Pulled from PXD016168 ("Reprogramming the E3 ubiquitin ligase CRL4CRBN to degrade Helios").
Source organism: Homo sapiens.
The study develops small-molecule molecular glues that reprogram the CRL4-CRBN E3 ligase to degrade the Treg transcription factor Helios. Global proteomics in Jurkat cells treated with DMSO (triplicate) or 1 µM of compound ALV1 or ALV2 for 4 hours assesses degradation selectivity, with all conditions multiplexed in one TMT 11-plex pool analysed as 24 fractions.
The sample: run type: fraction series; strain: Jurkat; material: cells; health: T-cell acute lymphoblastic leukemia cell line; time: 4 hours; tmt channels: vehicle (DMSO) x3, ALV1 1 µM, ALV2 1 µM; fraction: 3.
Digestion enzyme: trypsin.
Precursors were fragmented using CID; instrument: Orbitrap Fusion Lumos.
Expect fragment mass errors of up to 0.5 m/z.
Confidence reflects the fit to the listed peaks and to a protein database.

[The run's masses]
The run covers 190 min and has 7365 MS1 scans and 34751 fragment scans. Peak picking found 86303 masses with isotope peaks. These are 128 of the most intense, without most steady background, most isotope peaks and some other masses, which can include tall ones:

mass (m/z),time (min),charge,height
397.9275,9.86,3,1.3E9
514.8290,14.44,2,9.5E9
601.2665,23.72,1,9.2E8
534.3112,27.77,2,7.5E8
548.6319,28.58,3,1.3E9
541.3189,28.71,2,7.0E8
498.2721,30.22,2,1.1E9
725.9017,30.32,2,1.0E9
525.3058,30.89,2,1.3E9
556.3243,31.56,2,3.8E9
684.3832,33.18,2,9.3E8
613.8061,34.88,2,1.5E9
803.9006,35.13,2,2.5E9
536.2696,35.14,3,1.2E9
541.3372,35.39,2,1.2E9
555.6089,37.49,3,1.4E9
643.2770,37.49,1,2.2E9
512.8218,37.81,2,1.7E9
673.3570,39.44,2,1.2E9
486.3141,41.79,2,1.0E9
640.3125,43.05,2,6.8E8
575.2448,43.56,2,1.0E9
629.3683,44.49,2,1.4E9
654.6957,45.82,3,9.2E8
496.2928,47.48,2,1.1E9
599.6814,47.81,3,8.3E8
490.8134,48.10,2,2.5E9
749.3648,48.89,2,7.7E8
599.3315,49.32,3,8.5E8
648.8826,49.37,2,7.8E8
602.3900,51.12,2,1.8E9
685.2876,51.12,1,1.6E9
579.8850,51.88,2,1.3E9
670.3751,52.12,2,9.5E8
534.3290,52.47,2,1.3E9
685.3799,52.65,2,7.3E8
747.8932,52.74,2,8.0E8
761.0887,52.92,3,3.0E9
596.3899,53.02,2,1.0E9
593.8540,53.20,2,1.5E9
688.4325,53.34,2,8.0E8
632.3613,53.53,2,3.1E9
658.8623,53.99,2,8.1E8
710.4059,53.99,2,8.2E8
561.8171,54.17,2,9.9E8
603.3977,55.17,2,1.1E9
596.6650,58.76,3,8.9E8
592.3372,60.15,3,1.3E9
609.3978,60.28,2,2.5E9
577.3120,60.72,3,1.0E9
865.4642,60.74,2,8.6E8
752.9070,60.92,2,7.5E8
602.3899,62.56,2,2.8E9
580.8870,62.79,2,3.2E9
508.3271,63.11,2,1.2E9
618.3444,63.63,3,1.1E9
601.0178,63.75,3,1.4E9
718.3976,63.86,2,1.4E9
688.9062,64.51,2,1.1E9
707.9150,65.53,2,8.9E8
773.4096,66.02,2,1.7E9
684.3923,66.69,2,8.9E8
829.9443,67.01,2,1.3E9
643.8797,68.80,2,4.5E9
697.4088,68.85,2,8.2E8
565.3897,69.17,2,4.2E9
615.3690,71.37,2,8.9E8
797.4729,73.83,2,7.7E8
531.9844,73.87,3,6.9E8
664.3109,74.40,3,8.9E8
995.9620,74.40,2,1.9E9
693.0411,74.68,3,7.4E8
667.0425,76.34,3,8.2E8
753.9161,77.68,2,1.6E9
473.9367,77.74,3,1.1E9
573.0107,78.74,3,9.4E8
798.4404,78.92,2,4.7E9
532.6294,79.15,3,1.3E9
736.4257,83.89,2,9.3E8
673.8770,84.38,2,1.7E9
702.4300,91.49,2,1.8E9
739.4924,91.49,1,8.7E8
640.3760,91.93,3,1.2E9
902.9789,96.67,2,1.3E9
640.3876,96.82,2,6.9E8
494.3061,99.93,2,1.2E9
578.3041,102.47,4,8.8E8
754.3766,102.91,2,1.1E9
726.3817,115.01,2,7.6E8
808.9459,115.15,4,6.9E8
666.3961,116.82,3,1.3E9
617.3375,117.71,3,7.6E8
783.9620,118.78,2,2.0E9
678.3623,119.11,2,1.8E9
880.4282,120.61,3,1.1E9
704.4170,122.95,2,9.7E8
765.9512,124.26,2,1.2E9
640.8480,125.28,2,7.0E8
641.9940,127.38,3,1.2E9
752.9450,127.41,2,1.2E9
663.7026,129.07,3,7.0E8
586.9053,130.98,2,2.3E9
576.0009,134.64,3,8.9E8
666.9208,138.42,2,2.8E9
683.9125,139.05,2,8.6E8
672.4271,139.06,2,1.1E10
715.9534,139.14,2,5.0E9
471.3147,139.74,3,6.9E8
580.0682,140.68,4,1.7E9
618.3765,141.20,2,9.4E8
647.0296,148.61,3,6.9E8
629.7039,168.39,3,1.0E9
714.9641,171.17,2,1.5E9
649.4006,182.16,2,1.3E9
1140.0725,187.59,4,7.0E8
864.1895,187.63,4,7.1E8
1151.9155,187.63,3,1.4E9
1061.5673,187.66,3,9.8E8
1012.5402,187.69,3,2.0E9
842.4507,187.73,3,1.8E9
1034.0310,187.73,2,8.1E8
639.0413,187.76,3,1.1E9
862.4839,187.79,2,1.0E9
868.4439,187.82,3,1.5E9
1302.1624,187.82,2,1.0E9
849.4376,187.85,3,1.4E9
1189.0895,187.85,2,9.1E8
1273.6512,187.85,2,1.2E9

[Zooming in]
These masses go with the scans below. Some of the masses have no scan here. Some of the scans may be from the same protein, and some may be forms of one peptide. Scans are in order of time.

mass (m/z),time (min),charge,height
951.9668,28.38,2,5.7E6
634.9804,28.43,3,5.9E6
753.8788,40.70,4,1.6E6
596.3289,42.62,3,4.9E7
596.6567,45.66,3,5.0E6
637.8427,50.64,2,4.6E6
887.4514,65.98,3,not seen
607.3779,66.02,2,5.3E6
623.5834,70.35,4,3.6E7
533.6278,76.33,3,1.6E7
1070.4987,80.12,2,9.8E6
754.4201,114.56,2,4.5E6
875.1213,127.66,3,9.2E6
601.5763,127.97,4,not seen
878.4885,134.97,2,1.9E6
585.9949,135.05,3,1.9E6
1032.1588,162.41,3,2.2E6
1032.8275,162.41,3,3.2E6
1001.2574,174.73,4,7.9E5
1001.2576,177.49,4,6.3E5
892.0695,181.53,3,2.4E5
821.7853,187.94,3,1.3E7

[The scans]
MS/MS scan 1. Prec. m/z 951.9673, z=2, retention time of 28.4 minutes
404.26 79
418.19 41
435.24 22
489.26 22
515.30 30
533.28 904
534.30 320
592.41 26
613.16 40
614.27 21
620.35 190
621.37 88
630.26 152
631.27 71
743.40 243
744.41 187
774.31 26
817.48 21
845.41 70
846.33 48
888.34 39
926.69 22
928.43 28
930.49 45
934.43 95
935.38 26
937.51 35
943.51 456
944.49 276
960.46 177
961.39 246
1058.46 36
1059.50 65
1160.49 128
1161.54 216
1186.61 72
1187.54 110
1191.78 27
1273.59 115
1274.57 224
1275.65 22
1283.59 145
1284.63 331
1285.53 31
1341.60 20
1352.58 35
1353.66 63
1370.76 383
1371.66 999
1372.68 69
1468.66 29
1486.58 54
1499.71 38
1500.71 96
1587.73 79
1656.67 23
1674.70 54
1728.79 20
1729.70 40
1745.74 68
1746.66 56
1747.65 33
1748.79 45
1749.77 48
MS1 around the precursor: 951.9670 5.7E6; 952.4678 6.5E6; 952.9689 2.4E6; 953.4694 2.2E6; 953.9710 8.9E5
Assigned peaks:
ion	m/z
y4	404.26
b2	418.19
y5 or b3	533.28
a4	592.41
b4	620.35
b4 iso1	621.37
y6	630.26
y6 iso1	631.27
y7	743.40
b6	774.31
a7	817.48
b7	845.41
b7 iso1	846.33
y9	943.51
y9 iso1	944.49
b8	960.46
y10	1058.46
b10	1160.49
y12	1186.61
b11	1273.59
y13	1283.59
y14	1370.76
y15-17	1468.66
b13	1499.71
b16	1728.79
Matches: {"[+229.1629]-STDSPGADAELPESAAR": 0.99}
From: Beta/gamma crystallin domain-containing protein 1 (CRYBG1, Q9Y4K1)

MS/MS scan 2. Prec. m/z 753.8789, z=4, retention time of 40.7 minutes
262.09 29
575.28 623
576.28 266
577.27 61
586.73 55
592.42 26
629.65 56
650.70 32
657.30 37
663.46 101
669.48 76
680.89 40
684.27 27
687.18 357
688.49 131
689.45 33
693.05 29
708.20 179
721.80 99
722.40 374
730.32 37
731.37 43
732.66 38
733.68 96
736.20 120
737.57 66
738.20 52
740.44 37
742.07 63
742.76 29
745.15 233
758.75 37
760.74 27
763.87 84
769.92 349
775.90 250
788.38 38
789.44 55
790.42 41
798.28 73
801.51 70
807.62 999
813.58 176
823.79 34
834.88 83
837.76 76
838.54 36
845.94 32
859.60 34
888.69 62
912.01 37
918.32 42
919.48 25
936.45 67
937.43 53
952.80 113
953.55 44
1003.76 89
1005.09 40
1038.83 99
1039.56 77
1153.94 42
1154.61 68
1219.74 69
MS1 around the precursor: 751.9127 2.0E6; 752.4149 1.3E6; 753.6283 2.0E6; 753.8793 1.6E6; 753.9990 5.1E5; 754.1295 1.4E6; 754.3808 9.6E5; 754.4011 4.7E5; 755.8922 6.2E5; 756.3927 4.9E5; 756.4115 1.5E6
Assigned peaks:
ion	m/z
y2	262.09
y5	575.28
y5 iso1	576.28
y6	688.49
y6 iso1	689.45
y7	789.44
y15(2+)	813.58
y8	936.45
b14(2+)	952.80
b16(2+)	1038.83
Matches: {"[+229.1629]-IK[+229.1629]DDGPSQSESATETAM[+15.9949]TLPSESR with an M+1 precursor": 0.95}
From: Leucine-rich repeat-containing protein 40 (LRRC40, Q9H9A6)

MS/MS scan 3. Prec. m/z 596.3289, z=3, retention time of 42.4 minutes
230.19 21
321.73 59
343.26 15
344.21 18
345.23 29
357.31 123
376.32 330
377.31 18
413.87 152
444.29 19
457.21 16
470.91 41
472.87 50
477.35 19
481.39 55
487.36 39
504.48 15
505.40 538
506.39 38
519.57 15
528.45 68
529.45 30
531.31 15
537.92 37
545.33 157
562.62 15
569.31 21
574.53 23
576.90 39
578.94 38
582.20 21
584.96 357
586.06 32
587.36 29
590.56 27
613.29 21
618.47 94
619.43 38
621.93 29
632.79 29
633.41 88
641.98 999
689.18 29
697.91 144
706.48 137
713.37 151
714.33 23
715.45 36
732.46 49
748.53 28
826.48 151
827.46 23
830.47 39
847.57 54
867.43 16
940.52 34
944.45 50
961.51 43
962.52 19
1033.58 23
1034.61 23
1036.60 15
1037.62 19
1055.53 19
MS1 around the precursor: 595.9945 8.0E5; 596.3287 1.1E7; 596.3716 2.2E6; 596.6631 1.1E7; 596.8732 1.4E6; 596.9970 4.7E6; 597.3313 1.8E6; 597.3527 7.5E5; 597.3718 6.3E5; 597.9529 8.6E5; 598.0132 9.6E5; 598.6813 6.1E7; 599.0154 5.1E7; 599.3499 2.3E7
Assigned peaks:
ion	m/z
b1	344.21
b5(2+)	357.31
y1	376.32
y1 iso1	377.31
b6(2+)	413.87
b7(2+)	470.91
y6(2+)	481.39
y2-18	487.36
y2	505.40
y2 iso1	506.39
y7(2+)	537.92
b3	545.33
b9(2+)	584.96
y3	618.47
y3 iso1	619.43
y9(2+)	621.93
b10(2+)	641.98
b11(2+)	706.48
b5	713.37
b5 iso1	714.33
y4-17	715.45
y4	732.46
b6	826.48
b6 iso1	827.46
y5-17	830.47
y5	847.57
b7	940.52
y6	961.51
y6 iso1	962.52
b8	1055.53
Matches: {"[+229.1629]-NSNPALNDNLEK[+229.1629]": 0.99}
From: Chloride intracellular channel protein 1 (CLIC1, O00299)

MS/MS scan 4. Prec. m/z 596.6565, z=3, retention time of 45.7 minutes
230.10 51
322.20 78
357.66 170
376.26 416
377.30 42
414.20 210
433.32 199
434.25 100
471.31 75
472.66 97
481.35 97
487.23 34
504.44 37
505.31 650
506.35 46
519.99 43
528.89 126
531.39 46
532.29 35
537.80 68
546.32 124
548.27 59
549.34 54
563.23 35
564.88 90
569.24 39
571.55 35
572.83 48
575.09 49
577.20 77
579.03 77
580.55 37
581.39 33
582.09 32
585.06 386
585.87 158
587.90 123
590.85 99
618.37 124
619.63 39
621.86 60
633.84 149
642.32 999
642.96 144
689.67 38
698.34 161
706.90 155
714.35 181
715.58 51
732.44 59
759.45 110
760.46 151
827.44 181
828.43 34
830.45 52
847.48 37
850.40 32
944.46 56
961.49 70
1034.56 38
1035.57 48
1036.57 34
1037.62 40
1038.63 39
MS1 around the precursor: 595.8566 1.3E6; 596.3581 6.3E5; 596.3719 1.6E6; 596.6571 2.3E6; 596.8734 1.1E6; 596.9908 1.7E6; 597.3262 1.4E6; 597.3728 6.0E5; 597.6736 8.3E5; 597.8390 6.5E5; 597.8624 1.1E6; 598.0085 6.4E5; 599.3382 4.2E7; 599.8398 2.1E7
Assigned peaks:
ion	m/z
y1	376.26
y1 iso1	377.30
b6(2+) or b2-17	414.20
b7(2+)	471.31
y6(2+)	481.35
y2	505.31
y2 iso1	506.35
b8(2+) or y7-18(2+)	528.89
y7(2+)	537.80
b3	546.32
prec-18(3+)	590.85
y3	618.37
y9(2+)	621.86
b10(2+)	642.32
b11-18(2+) or b11-17(2+)	698.34
b11(2+)	706.90
b5	714.35
y4	732.44
b6	827.44
b6 iso1	828.43
y5-17	830.45
y5	847.48
y6-17	944.46
y6	961.49
Matches: {"[+229.1629]-NSN[+0.9840]PALNDNLEK[+229.1629]": 0.50, "[+229.1629]-N[+0.9840]SNPALNDNLEK[+229.1629]": 0.50}
Positional isomers that this scan does not fully resolve.
From: Chloride intracellular channel protein 1 (CLIC1, O00299)

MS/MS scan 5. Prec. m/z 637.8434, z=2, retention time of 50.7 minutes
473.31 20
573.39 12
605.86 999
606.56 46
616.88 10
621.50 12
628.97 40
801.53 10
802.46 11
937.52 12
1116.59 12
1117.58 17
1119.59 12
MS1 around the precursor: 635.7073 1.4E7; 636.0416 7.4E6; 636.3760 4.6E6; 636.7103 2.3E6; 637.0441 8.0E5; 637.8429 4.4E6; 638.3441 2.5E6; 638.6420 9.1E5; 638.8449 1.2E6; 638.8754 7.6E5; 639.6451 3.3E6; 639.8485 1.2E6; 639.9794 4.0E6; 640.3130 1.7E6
Assigned peaks:
ion	m/z
prec-18(2+)	628.97
b6	937.52
Matches: {"[+229.1629]-NAYM[+15.9949]LVYR": 0.60}
From: Ubiquitin carboxyl-terminal hydrolase 48 (USP48, Q86UV5), if the peptide is right

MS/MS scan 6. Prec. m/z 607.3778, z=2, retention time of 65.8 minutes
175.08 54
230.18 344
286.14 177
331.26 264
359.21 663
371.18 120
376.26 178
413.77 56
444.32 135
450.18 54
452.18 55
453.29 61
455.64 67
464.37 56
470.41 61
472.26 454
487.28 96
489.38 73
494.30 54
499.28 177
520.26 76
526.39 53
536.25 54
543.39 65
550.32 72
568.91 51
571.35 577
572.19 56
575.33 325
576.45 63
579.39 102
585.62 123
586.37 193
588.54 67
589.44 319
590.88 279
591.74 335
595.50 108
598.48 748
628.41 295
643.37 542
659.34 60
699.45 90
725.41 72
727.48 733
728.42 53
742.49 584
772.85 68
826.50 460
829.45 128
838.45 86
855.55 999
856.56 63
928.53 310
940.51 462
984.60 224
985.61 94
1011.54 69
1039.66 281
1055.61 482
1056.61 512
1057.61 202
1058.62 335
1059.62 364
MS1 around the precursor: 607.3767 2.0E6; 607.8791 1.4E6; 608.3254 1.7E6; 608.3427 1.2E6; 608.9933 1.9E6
Assigned peaks:
ion	m/z
y1	175.08
a1	331.26
b1	359.21
y3-17	371.18
a2	444.32
b2	472.26
y4	487.28
a3	543.39
b3	571.35
b3 iso1	572.19
y5	586.37
prec-18(2+)	598.48
b4	628.41
y6	643.37
a5	699.45
y7-17	725.41
b5	727.48
b5 iso1	728.42
y7	742.49
b6	826.50
y8-17	838.45
y8	855.55
y8 iso1	856.56
b7	940.51
a8	1011.54
b8	1039.66
Matches: {"[+229.1629]-EIVGVVNVR": 0.99}
From: Man(5)GlcNAc(2)-PP-dolichol translocation protein RFT1 (RFT1, Q96AA3)

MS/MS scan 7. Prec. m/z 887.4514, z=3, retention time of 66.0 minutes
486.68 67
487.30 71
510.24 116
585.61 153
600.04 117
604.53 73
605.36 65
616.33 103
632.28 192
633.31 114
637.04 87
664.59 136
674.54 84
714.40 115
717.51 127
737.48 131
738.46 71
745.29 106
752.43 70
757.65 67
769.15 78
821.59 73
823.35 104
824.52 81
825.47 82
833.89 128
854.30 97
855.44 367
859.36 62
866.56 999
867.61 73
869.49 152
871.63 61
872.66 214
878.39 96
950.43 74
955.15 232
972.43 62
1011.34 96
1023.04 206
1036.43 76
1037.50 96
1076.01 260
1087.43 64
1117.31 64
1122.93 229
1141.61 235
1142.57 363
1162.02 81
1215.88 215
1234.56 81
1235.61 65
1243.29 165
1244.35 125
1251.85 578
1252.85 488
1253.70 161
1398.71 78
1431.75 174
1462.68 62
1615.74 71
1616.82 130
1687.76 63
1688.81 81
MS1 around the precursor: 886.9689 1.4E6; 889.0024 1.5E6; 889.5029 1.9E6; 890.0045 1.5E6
Assigned peaks:
ion	m/z
b6(2+)	486.68
b2	487.30
y4	510.24
b8(2+)	600.04
b3	616.33
b14(3+)	637.04
b9(2+)	664.59
b4	717.51
y6	752.43
b11(2+)	757.65
b14(2+)	955.15
b15(2+)	1011.34
y17(2+)	1023.04
b16(2+)	1076.01
y18(2+)	1087.43
y19(2+)	1122.93
b18(2+)	1162.02
y10	1234.56
y10 iso1	1235.61
y12	1462.68
y14	1688.81
Matches: {"[+229.1629]-WAETVRPEEVSQ[+0.9840]EHIETAYR": 0.70, "[+229.1629]-WAETVRPEEVSQEHIETAYR with an M+1 precursor": 0.20}
The extra dalton could be deamidation or an isotope peak.
From: Ubiquitin carboxyl-terminal hydrolase 48 (USP48, Q86UV5)

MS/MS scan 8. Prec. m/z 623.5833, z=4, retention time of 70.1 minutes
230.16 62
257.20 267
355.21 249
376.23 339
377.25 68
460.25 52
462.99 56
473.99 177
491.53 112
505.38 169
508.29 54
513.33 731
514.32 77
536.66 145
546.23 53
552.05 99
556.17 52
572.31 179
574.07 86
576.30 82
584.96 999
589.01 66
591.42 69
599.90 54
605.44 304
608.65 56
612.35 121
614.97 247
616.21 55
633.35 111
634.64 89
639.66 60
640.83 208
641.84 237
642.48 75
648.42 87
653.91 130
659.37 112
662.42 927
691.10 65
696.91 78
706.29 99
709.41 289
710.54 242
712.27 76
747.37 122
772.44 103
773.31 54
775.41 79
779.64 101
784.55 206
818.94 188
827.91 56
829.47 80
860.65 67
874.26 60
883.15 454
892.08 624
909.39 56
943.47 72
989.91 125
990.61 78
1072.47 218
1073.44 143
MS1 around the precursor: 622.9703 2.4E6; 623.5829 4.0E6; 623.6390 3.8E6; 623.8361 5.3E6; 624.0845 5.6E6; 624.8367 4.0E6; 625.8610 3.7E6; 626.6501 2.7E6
Assigned peaks:
ion	m/z
y2(2+)	257.20
y4(2+)	355.21
y1	376.23
y1 iso1	377.25
y10(3+)	473.99
y2	513.33
y2 iso1	514.32
b3	572.31
y13(3+)	574.07
y8(2+)	584.96
b9(2+)	605.44
y3	612.35
y15(3+)	640.83
y9(2+)	641.84
b4	659.37
b10(2+)	662.42
b17(3+)	706.29
y4	709.41
b5	772.44
b5 iso1	773.31
b12(2+)	784.55
b13-18(2+)	818.94
b13(2+)	827.91
b6	829.47
y13(2+)	860.65
b14-18(2+)	883.15
b14(2+)	892.08
b7	943.47
b16(2+)	989.91
b8	1072.47
b8 iso1	1073.44
Matches: {"[+229.1629]-NLDSLGNEHNPFSQPVHK[+229.1629]": 0.99}
From: Beta/gamma crystallin domain-containing protein 1 (CRYBG1, Q9Y4K1)

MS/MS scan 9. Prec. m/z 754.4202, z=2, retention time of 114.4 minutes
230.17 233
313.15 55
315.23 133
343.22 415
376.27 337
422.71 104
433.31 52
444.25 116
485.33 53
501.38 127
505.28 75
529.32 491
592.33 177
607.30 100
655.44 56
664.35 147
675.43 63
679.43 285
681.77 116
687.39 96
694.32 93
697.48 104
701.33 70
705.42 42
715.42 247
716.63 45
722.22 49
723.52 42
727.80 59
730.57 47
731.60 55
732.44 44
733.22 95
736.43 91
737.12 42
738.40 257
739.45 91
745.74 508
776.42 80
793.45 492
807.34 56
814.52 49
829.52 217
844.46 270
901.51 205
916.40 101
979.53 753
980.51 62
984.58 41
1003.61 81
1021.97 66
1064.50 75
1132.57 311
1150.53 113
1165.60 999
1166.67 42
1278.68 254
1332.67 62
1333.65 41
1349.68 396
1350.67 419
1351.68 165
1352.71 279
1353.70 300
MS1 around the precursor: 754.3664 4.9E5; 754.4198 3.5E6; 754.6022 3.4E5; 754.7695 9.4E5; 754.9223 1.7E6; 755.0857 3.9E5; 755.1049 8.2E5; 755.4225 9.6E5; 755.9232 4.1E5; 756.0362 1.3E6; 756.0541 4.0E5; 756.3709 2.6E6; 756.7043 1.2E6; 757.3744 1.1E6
Assigned peaks:
ion	m/z
a1	315.23
b1	343.22
y1	376.27
a2	501.38
y2	505.28
b2	529.32
y3	592.33
y4	679.43
a3	687.39
b3-18	697.48
b3	715.42
prec-18(2+)	745.74
y5-17	776.42
y5	793.45
b4	829.52
b5	916.40
y6	979.53
y6 iso1	980.51
b6	1003.61
b7	1132.57
y7	1165.60
y7 iso1	1166.67
Matches: {"[+229.1629]-LWWNSSEK[+229.1629]": 0.99}
From: E3 ubiquitin-protein ligase listerin (LTN1, O94822)

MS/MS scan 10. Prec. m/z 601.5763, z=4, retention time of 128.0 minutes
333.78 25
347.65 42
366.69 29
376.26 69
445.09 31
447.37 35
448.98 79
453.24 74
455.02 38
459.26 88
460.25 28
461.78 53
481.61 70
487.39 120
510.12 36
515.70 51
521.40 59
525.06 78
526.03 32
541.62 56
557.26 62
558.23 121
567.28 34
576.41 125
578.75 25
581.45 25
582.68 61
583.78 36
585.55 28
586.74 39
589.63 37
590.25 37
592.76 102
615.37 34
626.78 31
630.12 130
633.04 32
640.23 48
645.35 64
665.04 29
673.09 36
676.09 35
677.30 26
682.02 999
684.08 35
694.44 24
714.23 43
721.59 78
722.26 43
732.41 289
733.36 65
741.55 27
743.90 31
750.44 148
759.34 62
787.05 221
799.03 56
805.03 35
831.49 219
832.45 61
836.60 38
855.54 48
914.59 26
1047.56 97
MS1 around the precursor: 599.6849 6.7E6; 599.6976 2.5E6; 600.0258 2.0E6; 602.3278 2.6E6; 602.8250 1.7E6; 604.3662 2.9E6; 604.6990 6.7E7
Assigned peaks:
ion	m/z
y3	459.26
y9(2+)	521.40
b3	557.26
y4	558.23
b8(2+)	576.41
y5	645.35
b10(2+)	682.02
b4	694.44
y6	732.41
y6 iso1	733.36
y13(2+)	741.55
b12(2+)	787.05
y14(2+)	799.03
y7	831.49
y7 iso1	832.45
y15(2+)	855.54
Matches: {"[+229.1629]-VMPHLDQTPNPLVSSVFHR": 0.99}
From: Ubiquitin conjugation factor E4 A (UBE4A, Q14139)

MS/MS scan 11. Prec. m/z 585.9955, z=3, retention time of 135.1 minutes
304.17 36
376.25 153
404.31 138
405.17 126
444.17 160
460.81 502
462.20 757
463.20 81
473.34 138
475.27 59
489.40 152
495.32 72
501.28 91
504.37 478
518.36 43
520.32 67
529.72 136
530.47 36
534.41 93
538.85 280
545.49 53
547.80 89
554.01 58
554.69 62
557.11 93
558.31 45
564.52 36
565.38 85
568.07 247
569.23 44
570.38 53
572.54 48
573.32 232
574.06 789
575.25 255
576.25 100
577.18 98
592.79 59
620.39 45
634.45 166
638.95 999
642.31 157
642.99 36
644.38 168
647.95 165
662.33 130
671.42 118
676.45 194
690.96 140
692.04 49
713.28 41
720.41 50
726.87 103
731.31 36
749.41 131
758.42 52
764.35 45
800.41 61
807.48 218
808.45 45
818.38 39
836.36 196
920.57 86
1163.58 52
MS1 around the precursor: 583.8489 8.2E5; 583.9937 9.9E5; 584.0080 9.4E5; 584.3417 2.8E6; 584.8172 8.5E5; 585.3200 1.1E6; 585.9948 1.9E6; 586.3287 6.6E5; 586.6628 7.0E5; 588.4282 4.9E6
Assigned peaks:
ion	m/z
y2	304.17
y3	405.17
y4-18	444.17
b6(2+)	460.81
y4	462.20
y4 iso1	463.20
y9(2+)	475.27
b7-18(2+)	495.32
b7(2+)	504.37
b8-18(2+)	538.85
b8(2+) or y10-18(2+)	547.80
y10(2+)	557.11
y5	575.25
y5 iso1	576.25
b10-18(2+)	638.95
b4	644.38
b10(2+)	647.95
y6	662.33
b11(2+)	676.45
y13(2+)	713.28
b12(2+)	726.87
y7-18	731.31
y7	749.41
b5	807.48
b5 iso1	808.45
y8-18	818.38
y8	836.36
b6	920.57
b9-18	1163.58
Matches: {"[+229.1629]-TSLLYLSSSLGTER": 0.99}
From: Inhibitor of nuclear factor kappa-B kinase subunit epsilon (IKBKE, Q14164)

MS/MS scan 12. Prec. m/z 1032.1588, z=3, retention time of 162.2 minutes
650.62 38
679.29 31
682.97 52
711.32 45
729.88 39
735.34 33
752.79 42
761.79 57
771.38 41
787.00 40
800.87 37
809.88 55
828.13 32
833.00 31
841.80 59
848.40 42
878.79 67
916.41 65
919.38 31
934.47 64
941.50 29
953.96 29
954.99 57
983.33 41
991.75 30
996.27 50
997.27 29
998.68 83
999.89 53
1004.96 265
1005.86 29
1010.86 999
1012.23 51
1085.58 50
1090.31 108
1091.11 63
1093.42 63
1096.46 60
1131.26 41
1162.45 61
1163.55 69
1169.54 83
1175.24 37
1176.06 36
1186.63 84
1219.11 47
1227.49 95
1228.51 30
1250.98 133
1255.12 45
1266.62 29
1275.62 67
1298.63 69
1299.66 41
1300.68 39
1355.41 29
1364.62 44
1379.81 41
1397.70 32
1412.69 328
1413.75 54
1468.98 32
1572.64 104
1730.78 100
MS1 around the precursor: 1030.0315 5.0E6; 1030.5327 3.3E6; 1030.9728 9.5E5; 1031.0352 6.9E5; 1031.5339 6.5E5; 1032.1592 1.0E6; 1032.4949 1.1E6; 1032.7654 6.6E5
Assigned peaks:
ion	m/z
b11(2+)	711.32
b12(2+)	761.79
y6	771.38
y14(2+)	787.00
b13(2+)	841.80
y17(2+)	934.47
y8	941.50
b15(2+)	954.99
b7	983.33
y9	998.68
y10	1085.58
b8	1096.46
b20(2+)	1162.45
y11-17	1169.54
y11	1186.63
b21(2+)	1219.11
b9	1227.49
b9 iso1	1228.51
b22(2+)	1275.62
y12-17	1298.63
y12-17 iso1	1299.66
b10	1364.62
y25(2+)	1397.70
y13	1412.69
y13 iso1	1413.75
y14	1572.64
y16	1730.78
Matches: {"[+229.1629]-AC[+57.0215]GNM[+15.9949]FGLMHGTC[+57.0215]PETSGGLLIC[+57.0215]LPR": 0.99}
From: Selenide, water dikinase 1 (SEPHS1, P49903)

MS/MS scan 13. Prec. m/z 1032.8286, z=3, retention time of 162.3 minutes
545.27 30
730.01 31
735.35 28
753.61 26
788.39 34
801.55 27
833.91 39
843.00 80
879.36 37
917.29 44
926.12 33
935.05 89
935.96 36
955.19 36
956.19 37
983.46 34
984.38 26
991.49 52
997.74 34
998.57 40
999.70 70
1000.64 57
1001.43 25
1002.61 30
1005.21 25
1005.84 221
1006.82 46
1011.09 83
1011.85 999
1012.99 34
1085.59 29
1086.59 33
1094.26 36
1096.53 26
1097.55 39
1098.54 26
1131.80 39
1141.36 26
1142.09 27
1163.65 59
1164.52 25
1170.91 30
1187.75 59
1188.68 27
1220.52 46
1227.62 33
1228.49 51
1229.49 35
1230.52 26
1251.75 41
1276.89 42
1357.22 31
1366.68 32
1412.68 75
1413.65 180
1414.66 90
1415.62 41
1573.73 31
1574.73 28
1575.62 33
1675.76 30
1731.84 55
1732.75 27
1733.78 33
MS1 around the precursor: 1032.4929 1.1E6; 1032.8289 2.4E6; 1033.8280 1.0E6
Assigned peaks:
ion	m/z
y4	545.27
b7	983.46
b7 iso1	984.38
y9	998.57
b16(2+)	1005.84
y10	1085.59
b8	1096.53
b9	1227.62
y13	1412.68
Matches: {"[+229.1629]-AC[+57.0215]GNM[+15.9949]FGLMHGTC[+57.0215]PETSGGLLIC[+57.0215]LPR with an M+2 precursor": 0.90}
From: Selenide, water dikinase 1 (SEPHS1, P49903)

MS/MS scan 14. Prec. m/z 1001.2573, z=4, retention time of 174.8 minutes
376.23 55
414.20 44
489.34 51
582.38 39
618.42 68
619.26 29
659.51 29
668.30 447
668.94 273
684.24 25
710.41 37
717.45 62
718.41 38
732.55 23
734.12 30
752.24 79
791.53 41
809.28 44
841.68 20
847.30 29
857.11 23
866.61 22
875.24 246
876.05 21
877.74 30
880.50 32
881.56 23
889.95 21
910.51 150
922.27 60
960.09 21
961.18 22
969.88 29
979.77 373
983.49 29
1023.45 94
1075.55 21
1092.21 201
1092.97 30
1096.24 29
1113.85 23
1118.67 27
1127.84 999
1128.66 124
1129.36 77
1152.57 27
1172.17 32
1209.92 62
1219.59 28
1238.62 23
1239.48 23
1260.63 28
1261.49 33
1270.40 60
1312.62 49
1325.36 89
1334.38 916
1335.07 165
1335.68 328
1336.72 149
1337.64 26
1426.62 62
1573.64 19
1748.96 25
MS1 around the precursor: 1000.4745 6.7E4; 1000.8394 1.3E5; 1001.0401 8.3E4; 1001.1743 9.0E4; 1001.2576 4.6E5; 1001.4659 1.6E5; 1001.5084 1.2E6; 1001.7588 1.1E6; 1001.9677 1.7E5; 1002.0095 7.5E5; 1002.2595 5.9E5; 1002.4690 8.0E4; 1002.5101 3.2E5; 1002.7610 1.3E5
Assigned peaks:
ion	m/z
y1	376.23
y2	489.34
y3	618.42
y3 iso1	619.26
y9(2+)	668.30
y4	717.45
y4 iso1	718.41
y10(2+)	732.55
b13(2+)	791.53
y13(2+)	875.24
y5	880.50
y5 iso1	881.56
y14(2+)	910.51
b16(2+)	979.77
y16(2+) or y6-17	1023.45
b18(2+)	1092.21
b19-18(2+)	1118.67
b19(2+)	1127.84
b21(2+)	1219.59
b23-18(2+)	1325.36
b23(2+)	1334.38
y9	1335.68
y9 iso1	1336.72
y13	1748.96
Matches: {"[+229.1629]-LGSHPLLFSGEVDC[+57.0215]TDPQAPSTQPPTC[+57.0215]YVELK[+229.1629]": 0.99}
From: Decapping and exoribonuclease protein (DXO, O77932)

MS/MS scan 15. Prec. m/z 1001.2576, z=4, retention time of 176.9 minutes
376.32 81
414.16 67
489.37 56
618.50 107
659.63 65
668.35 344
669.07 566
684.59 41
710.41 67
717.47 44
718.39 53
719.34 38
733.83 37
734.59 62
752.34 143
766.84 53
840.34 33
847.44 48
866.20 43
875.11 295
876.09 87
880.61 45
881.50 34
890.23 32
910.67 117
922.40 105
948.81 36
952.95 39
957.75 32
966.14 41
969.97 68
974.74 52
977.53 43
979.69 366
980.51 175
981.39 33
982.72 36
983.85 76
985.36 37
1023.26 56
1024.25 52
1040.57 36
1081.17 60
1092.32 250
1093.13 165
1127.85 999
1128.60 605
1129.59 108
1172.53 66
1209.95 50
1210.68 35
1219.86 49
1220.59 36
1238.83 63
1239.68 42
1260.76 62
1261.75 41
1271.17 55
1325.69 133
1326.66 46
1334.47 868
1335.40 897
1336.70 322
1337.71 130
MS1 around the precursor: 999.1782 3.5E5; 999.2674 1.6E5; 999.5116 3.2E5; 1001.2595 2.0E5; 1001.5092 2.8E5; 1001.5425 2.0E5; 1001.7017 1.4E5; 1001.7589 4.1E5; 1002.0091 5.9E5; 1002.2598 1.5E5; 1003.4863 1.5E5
Same precursor as scan 14, but 2 min later. Shared peaks include scan 14's y2, y3, y4, y5, y9, y9(2+), y13(2+) and y14(2+).
Assigned peaks:
ion	m/z
y1	376.32
y2	489.37
y3	618.50
y9(2+)	668.35
y4	717.47
y13(2+)	875.11
y5	880.61
y14(2+)	910.67
b15(2+)	922.40
b16(2+)	979.69
y16(2+)	1023.26
y6	1040.57
b18(2+)	1092.32
b19(2+)	1127.85
b21(2+)	1219.86
b23(2+)	1334.47
y9	1335.40
Matches: {"[+229.1629]-LGSHPLLFSGEVDC[+57.0215]TDPQAPSTQPPTC[+57.0215]YVELK[+229.1629]": 0.99}
From: Decapping and exoribonuclease protein (DXO, O77932)

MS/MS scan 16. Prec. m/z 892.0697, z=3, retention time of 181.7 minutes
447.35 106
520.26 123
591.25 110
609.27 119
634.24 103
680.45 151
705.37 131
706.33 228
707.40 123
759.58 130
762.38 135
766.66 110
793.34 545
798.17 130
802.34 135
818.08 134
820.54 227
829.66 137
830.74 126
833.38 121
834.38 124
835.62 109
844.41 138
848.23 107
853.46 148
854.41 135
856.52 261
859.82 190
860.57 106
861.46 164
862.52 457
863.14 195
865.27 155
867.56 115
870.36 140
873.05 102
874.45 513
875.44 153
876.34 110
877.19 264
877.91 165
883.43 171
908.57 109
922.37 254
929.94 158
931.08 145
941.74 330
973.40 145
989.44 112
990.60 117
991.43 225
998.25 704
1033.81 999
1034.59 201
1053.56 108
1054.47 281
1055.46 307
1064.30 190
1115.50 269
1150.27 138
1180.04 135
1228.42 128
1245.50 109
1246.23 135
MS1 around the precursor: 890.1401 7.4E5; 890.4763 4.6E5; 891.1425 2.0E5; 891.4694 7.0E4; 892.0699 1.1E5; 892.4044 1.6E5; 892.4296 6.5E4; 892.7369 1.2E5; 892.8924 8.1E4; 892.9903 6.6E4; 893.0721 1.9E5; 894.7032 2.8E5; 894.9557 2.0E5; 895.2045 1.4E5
Assigned peaks:
ion	m/z
y5-18	591.25
y5	609.27
b4	706.33
b4 iso1	707.40
y7 or b5	793.34
b12(2+)	820.54
y8	922.37
b14(2+)	941.74
b15(2+)	998.25
b16(2+)	1033.81
b7	1054.47
Matches: {"[+229.1629]-EEFASTC[+57.0215]PDDEEIELAYEQVA": 0.90}
From: Chloride intracellular channel protein 1 (CLIC1, O00299)

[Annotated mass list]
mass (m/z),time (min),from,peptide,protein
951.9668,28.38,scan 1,[+229.1629]-STDSPGADAELPESAAR,CRYBG1
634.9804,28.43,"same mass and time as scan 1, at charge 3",[+229.1629]-STDSPGADAELPESAAR,CRYBG1
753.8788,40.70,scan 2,[+229.1629]-IK[+229.1629]DDGPSQSESATETAM[+15.9949]TLPSESR with an M+1 precursor,LRRC40
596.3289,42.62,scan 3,[+229.1629]-NSNPALNDNLEK[+229.1629],CLIC1
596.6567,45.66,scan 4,[+229.1629]-NSN[+0.9840]PALNDNLEK[+229.1629] (site uncertain),CLIC1
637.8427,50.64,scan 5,[+229.1629]-NAYM[+15.9949]LVYR (uncertain),"USP48, if the peptide is right"
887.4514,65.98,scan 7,[+229.1629]-WAETVRPEEVSQ[+0.9840]EHIETAYR (uncertain),USP48
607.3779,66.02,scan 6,[+229.1629]-EIVGVVNVR,RFT1
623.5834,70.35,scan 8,[+229.1629]-NLDSLGNEHNPFSQPVHK[+229.1629],CRYBG1
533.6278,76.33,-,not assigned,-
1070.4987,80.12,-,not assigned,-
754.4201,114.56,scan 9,[+229.1629]-LWWNSSEK[+229.1629],LTN1
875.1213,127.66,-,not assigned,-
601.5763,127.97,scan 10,[+229.1629]-VMPHLDQTPNPLVSSVFHR,UBE4A
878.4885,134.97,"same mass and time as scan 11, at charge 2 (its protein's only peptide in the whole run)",[+229.1629]-TSLLYLSSSLGTER,IKBKE (rests on one peptide)
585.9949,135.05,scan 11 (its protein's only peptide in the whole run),[+229.1629]-TSLLYLSSSLGTER,IKBKE (rests on one peptide)
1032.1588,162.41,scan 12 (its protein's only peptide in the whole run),[+229.1629]-AC[+57.0215]GNM[+15.9949]FGLMHGTC[+57.0215]PETSGGLLIC[+57.0215]LPR,SEPHS1 (rests on one peptide)
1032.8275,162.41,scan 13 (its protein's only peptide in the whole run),[+229.1629]-AC[+57.0215]GNM[+15.9949]FGLMHGTC[+57.0215]PETSGGLLIC[+57.0215]LPR with an M+2 precursor,SEPHS1 (rests on one peptide)
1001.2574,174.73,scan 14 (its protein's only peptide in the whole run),[+229.1629]-LGSHPLLFSGEVDC[+57.0215]TDPQAPSTQPPTC[+57.0215]YVELK[+229.1629],DXO (rests on one peptide)
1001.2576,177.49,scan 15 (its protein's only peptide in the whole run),[+229.1629]-LGSHPLLFSGEVDC[+57.0215]TDPQAPSTQPPTC[+57.0215]YVELK[+229.1629],DXO (rests on one peptide)
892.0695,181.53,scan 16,[+229.1629]-EEFASTC[+57.0215]PDDEEIELAYEQVA,CLIC1
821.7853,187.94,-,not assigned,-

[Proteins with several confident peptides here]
- Scans 1 and 8: 2 peptides of Beta/gamma crystallin domain-containing protein 1 (CRYBG1, Q9Y4K1). These scans cover residues 427-443 and 657-674 of its 2131 residues.
- Scans 3, 4 and 16: 2 peptides of Chloride intracellular channel protein 1 (CLIC1, O00299). These scans cover residues 120-131 and 217-237 of its 241 residues.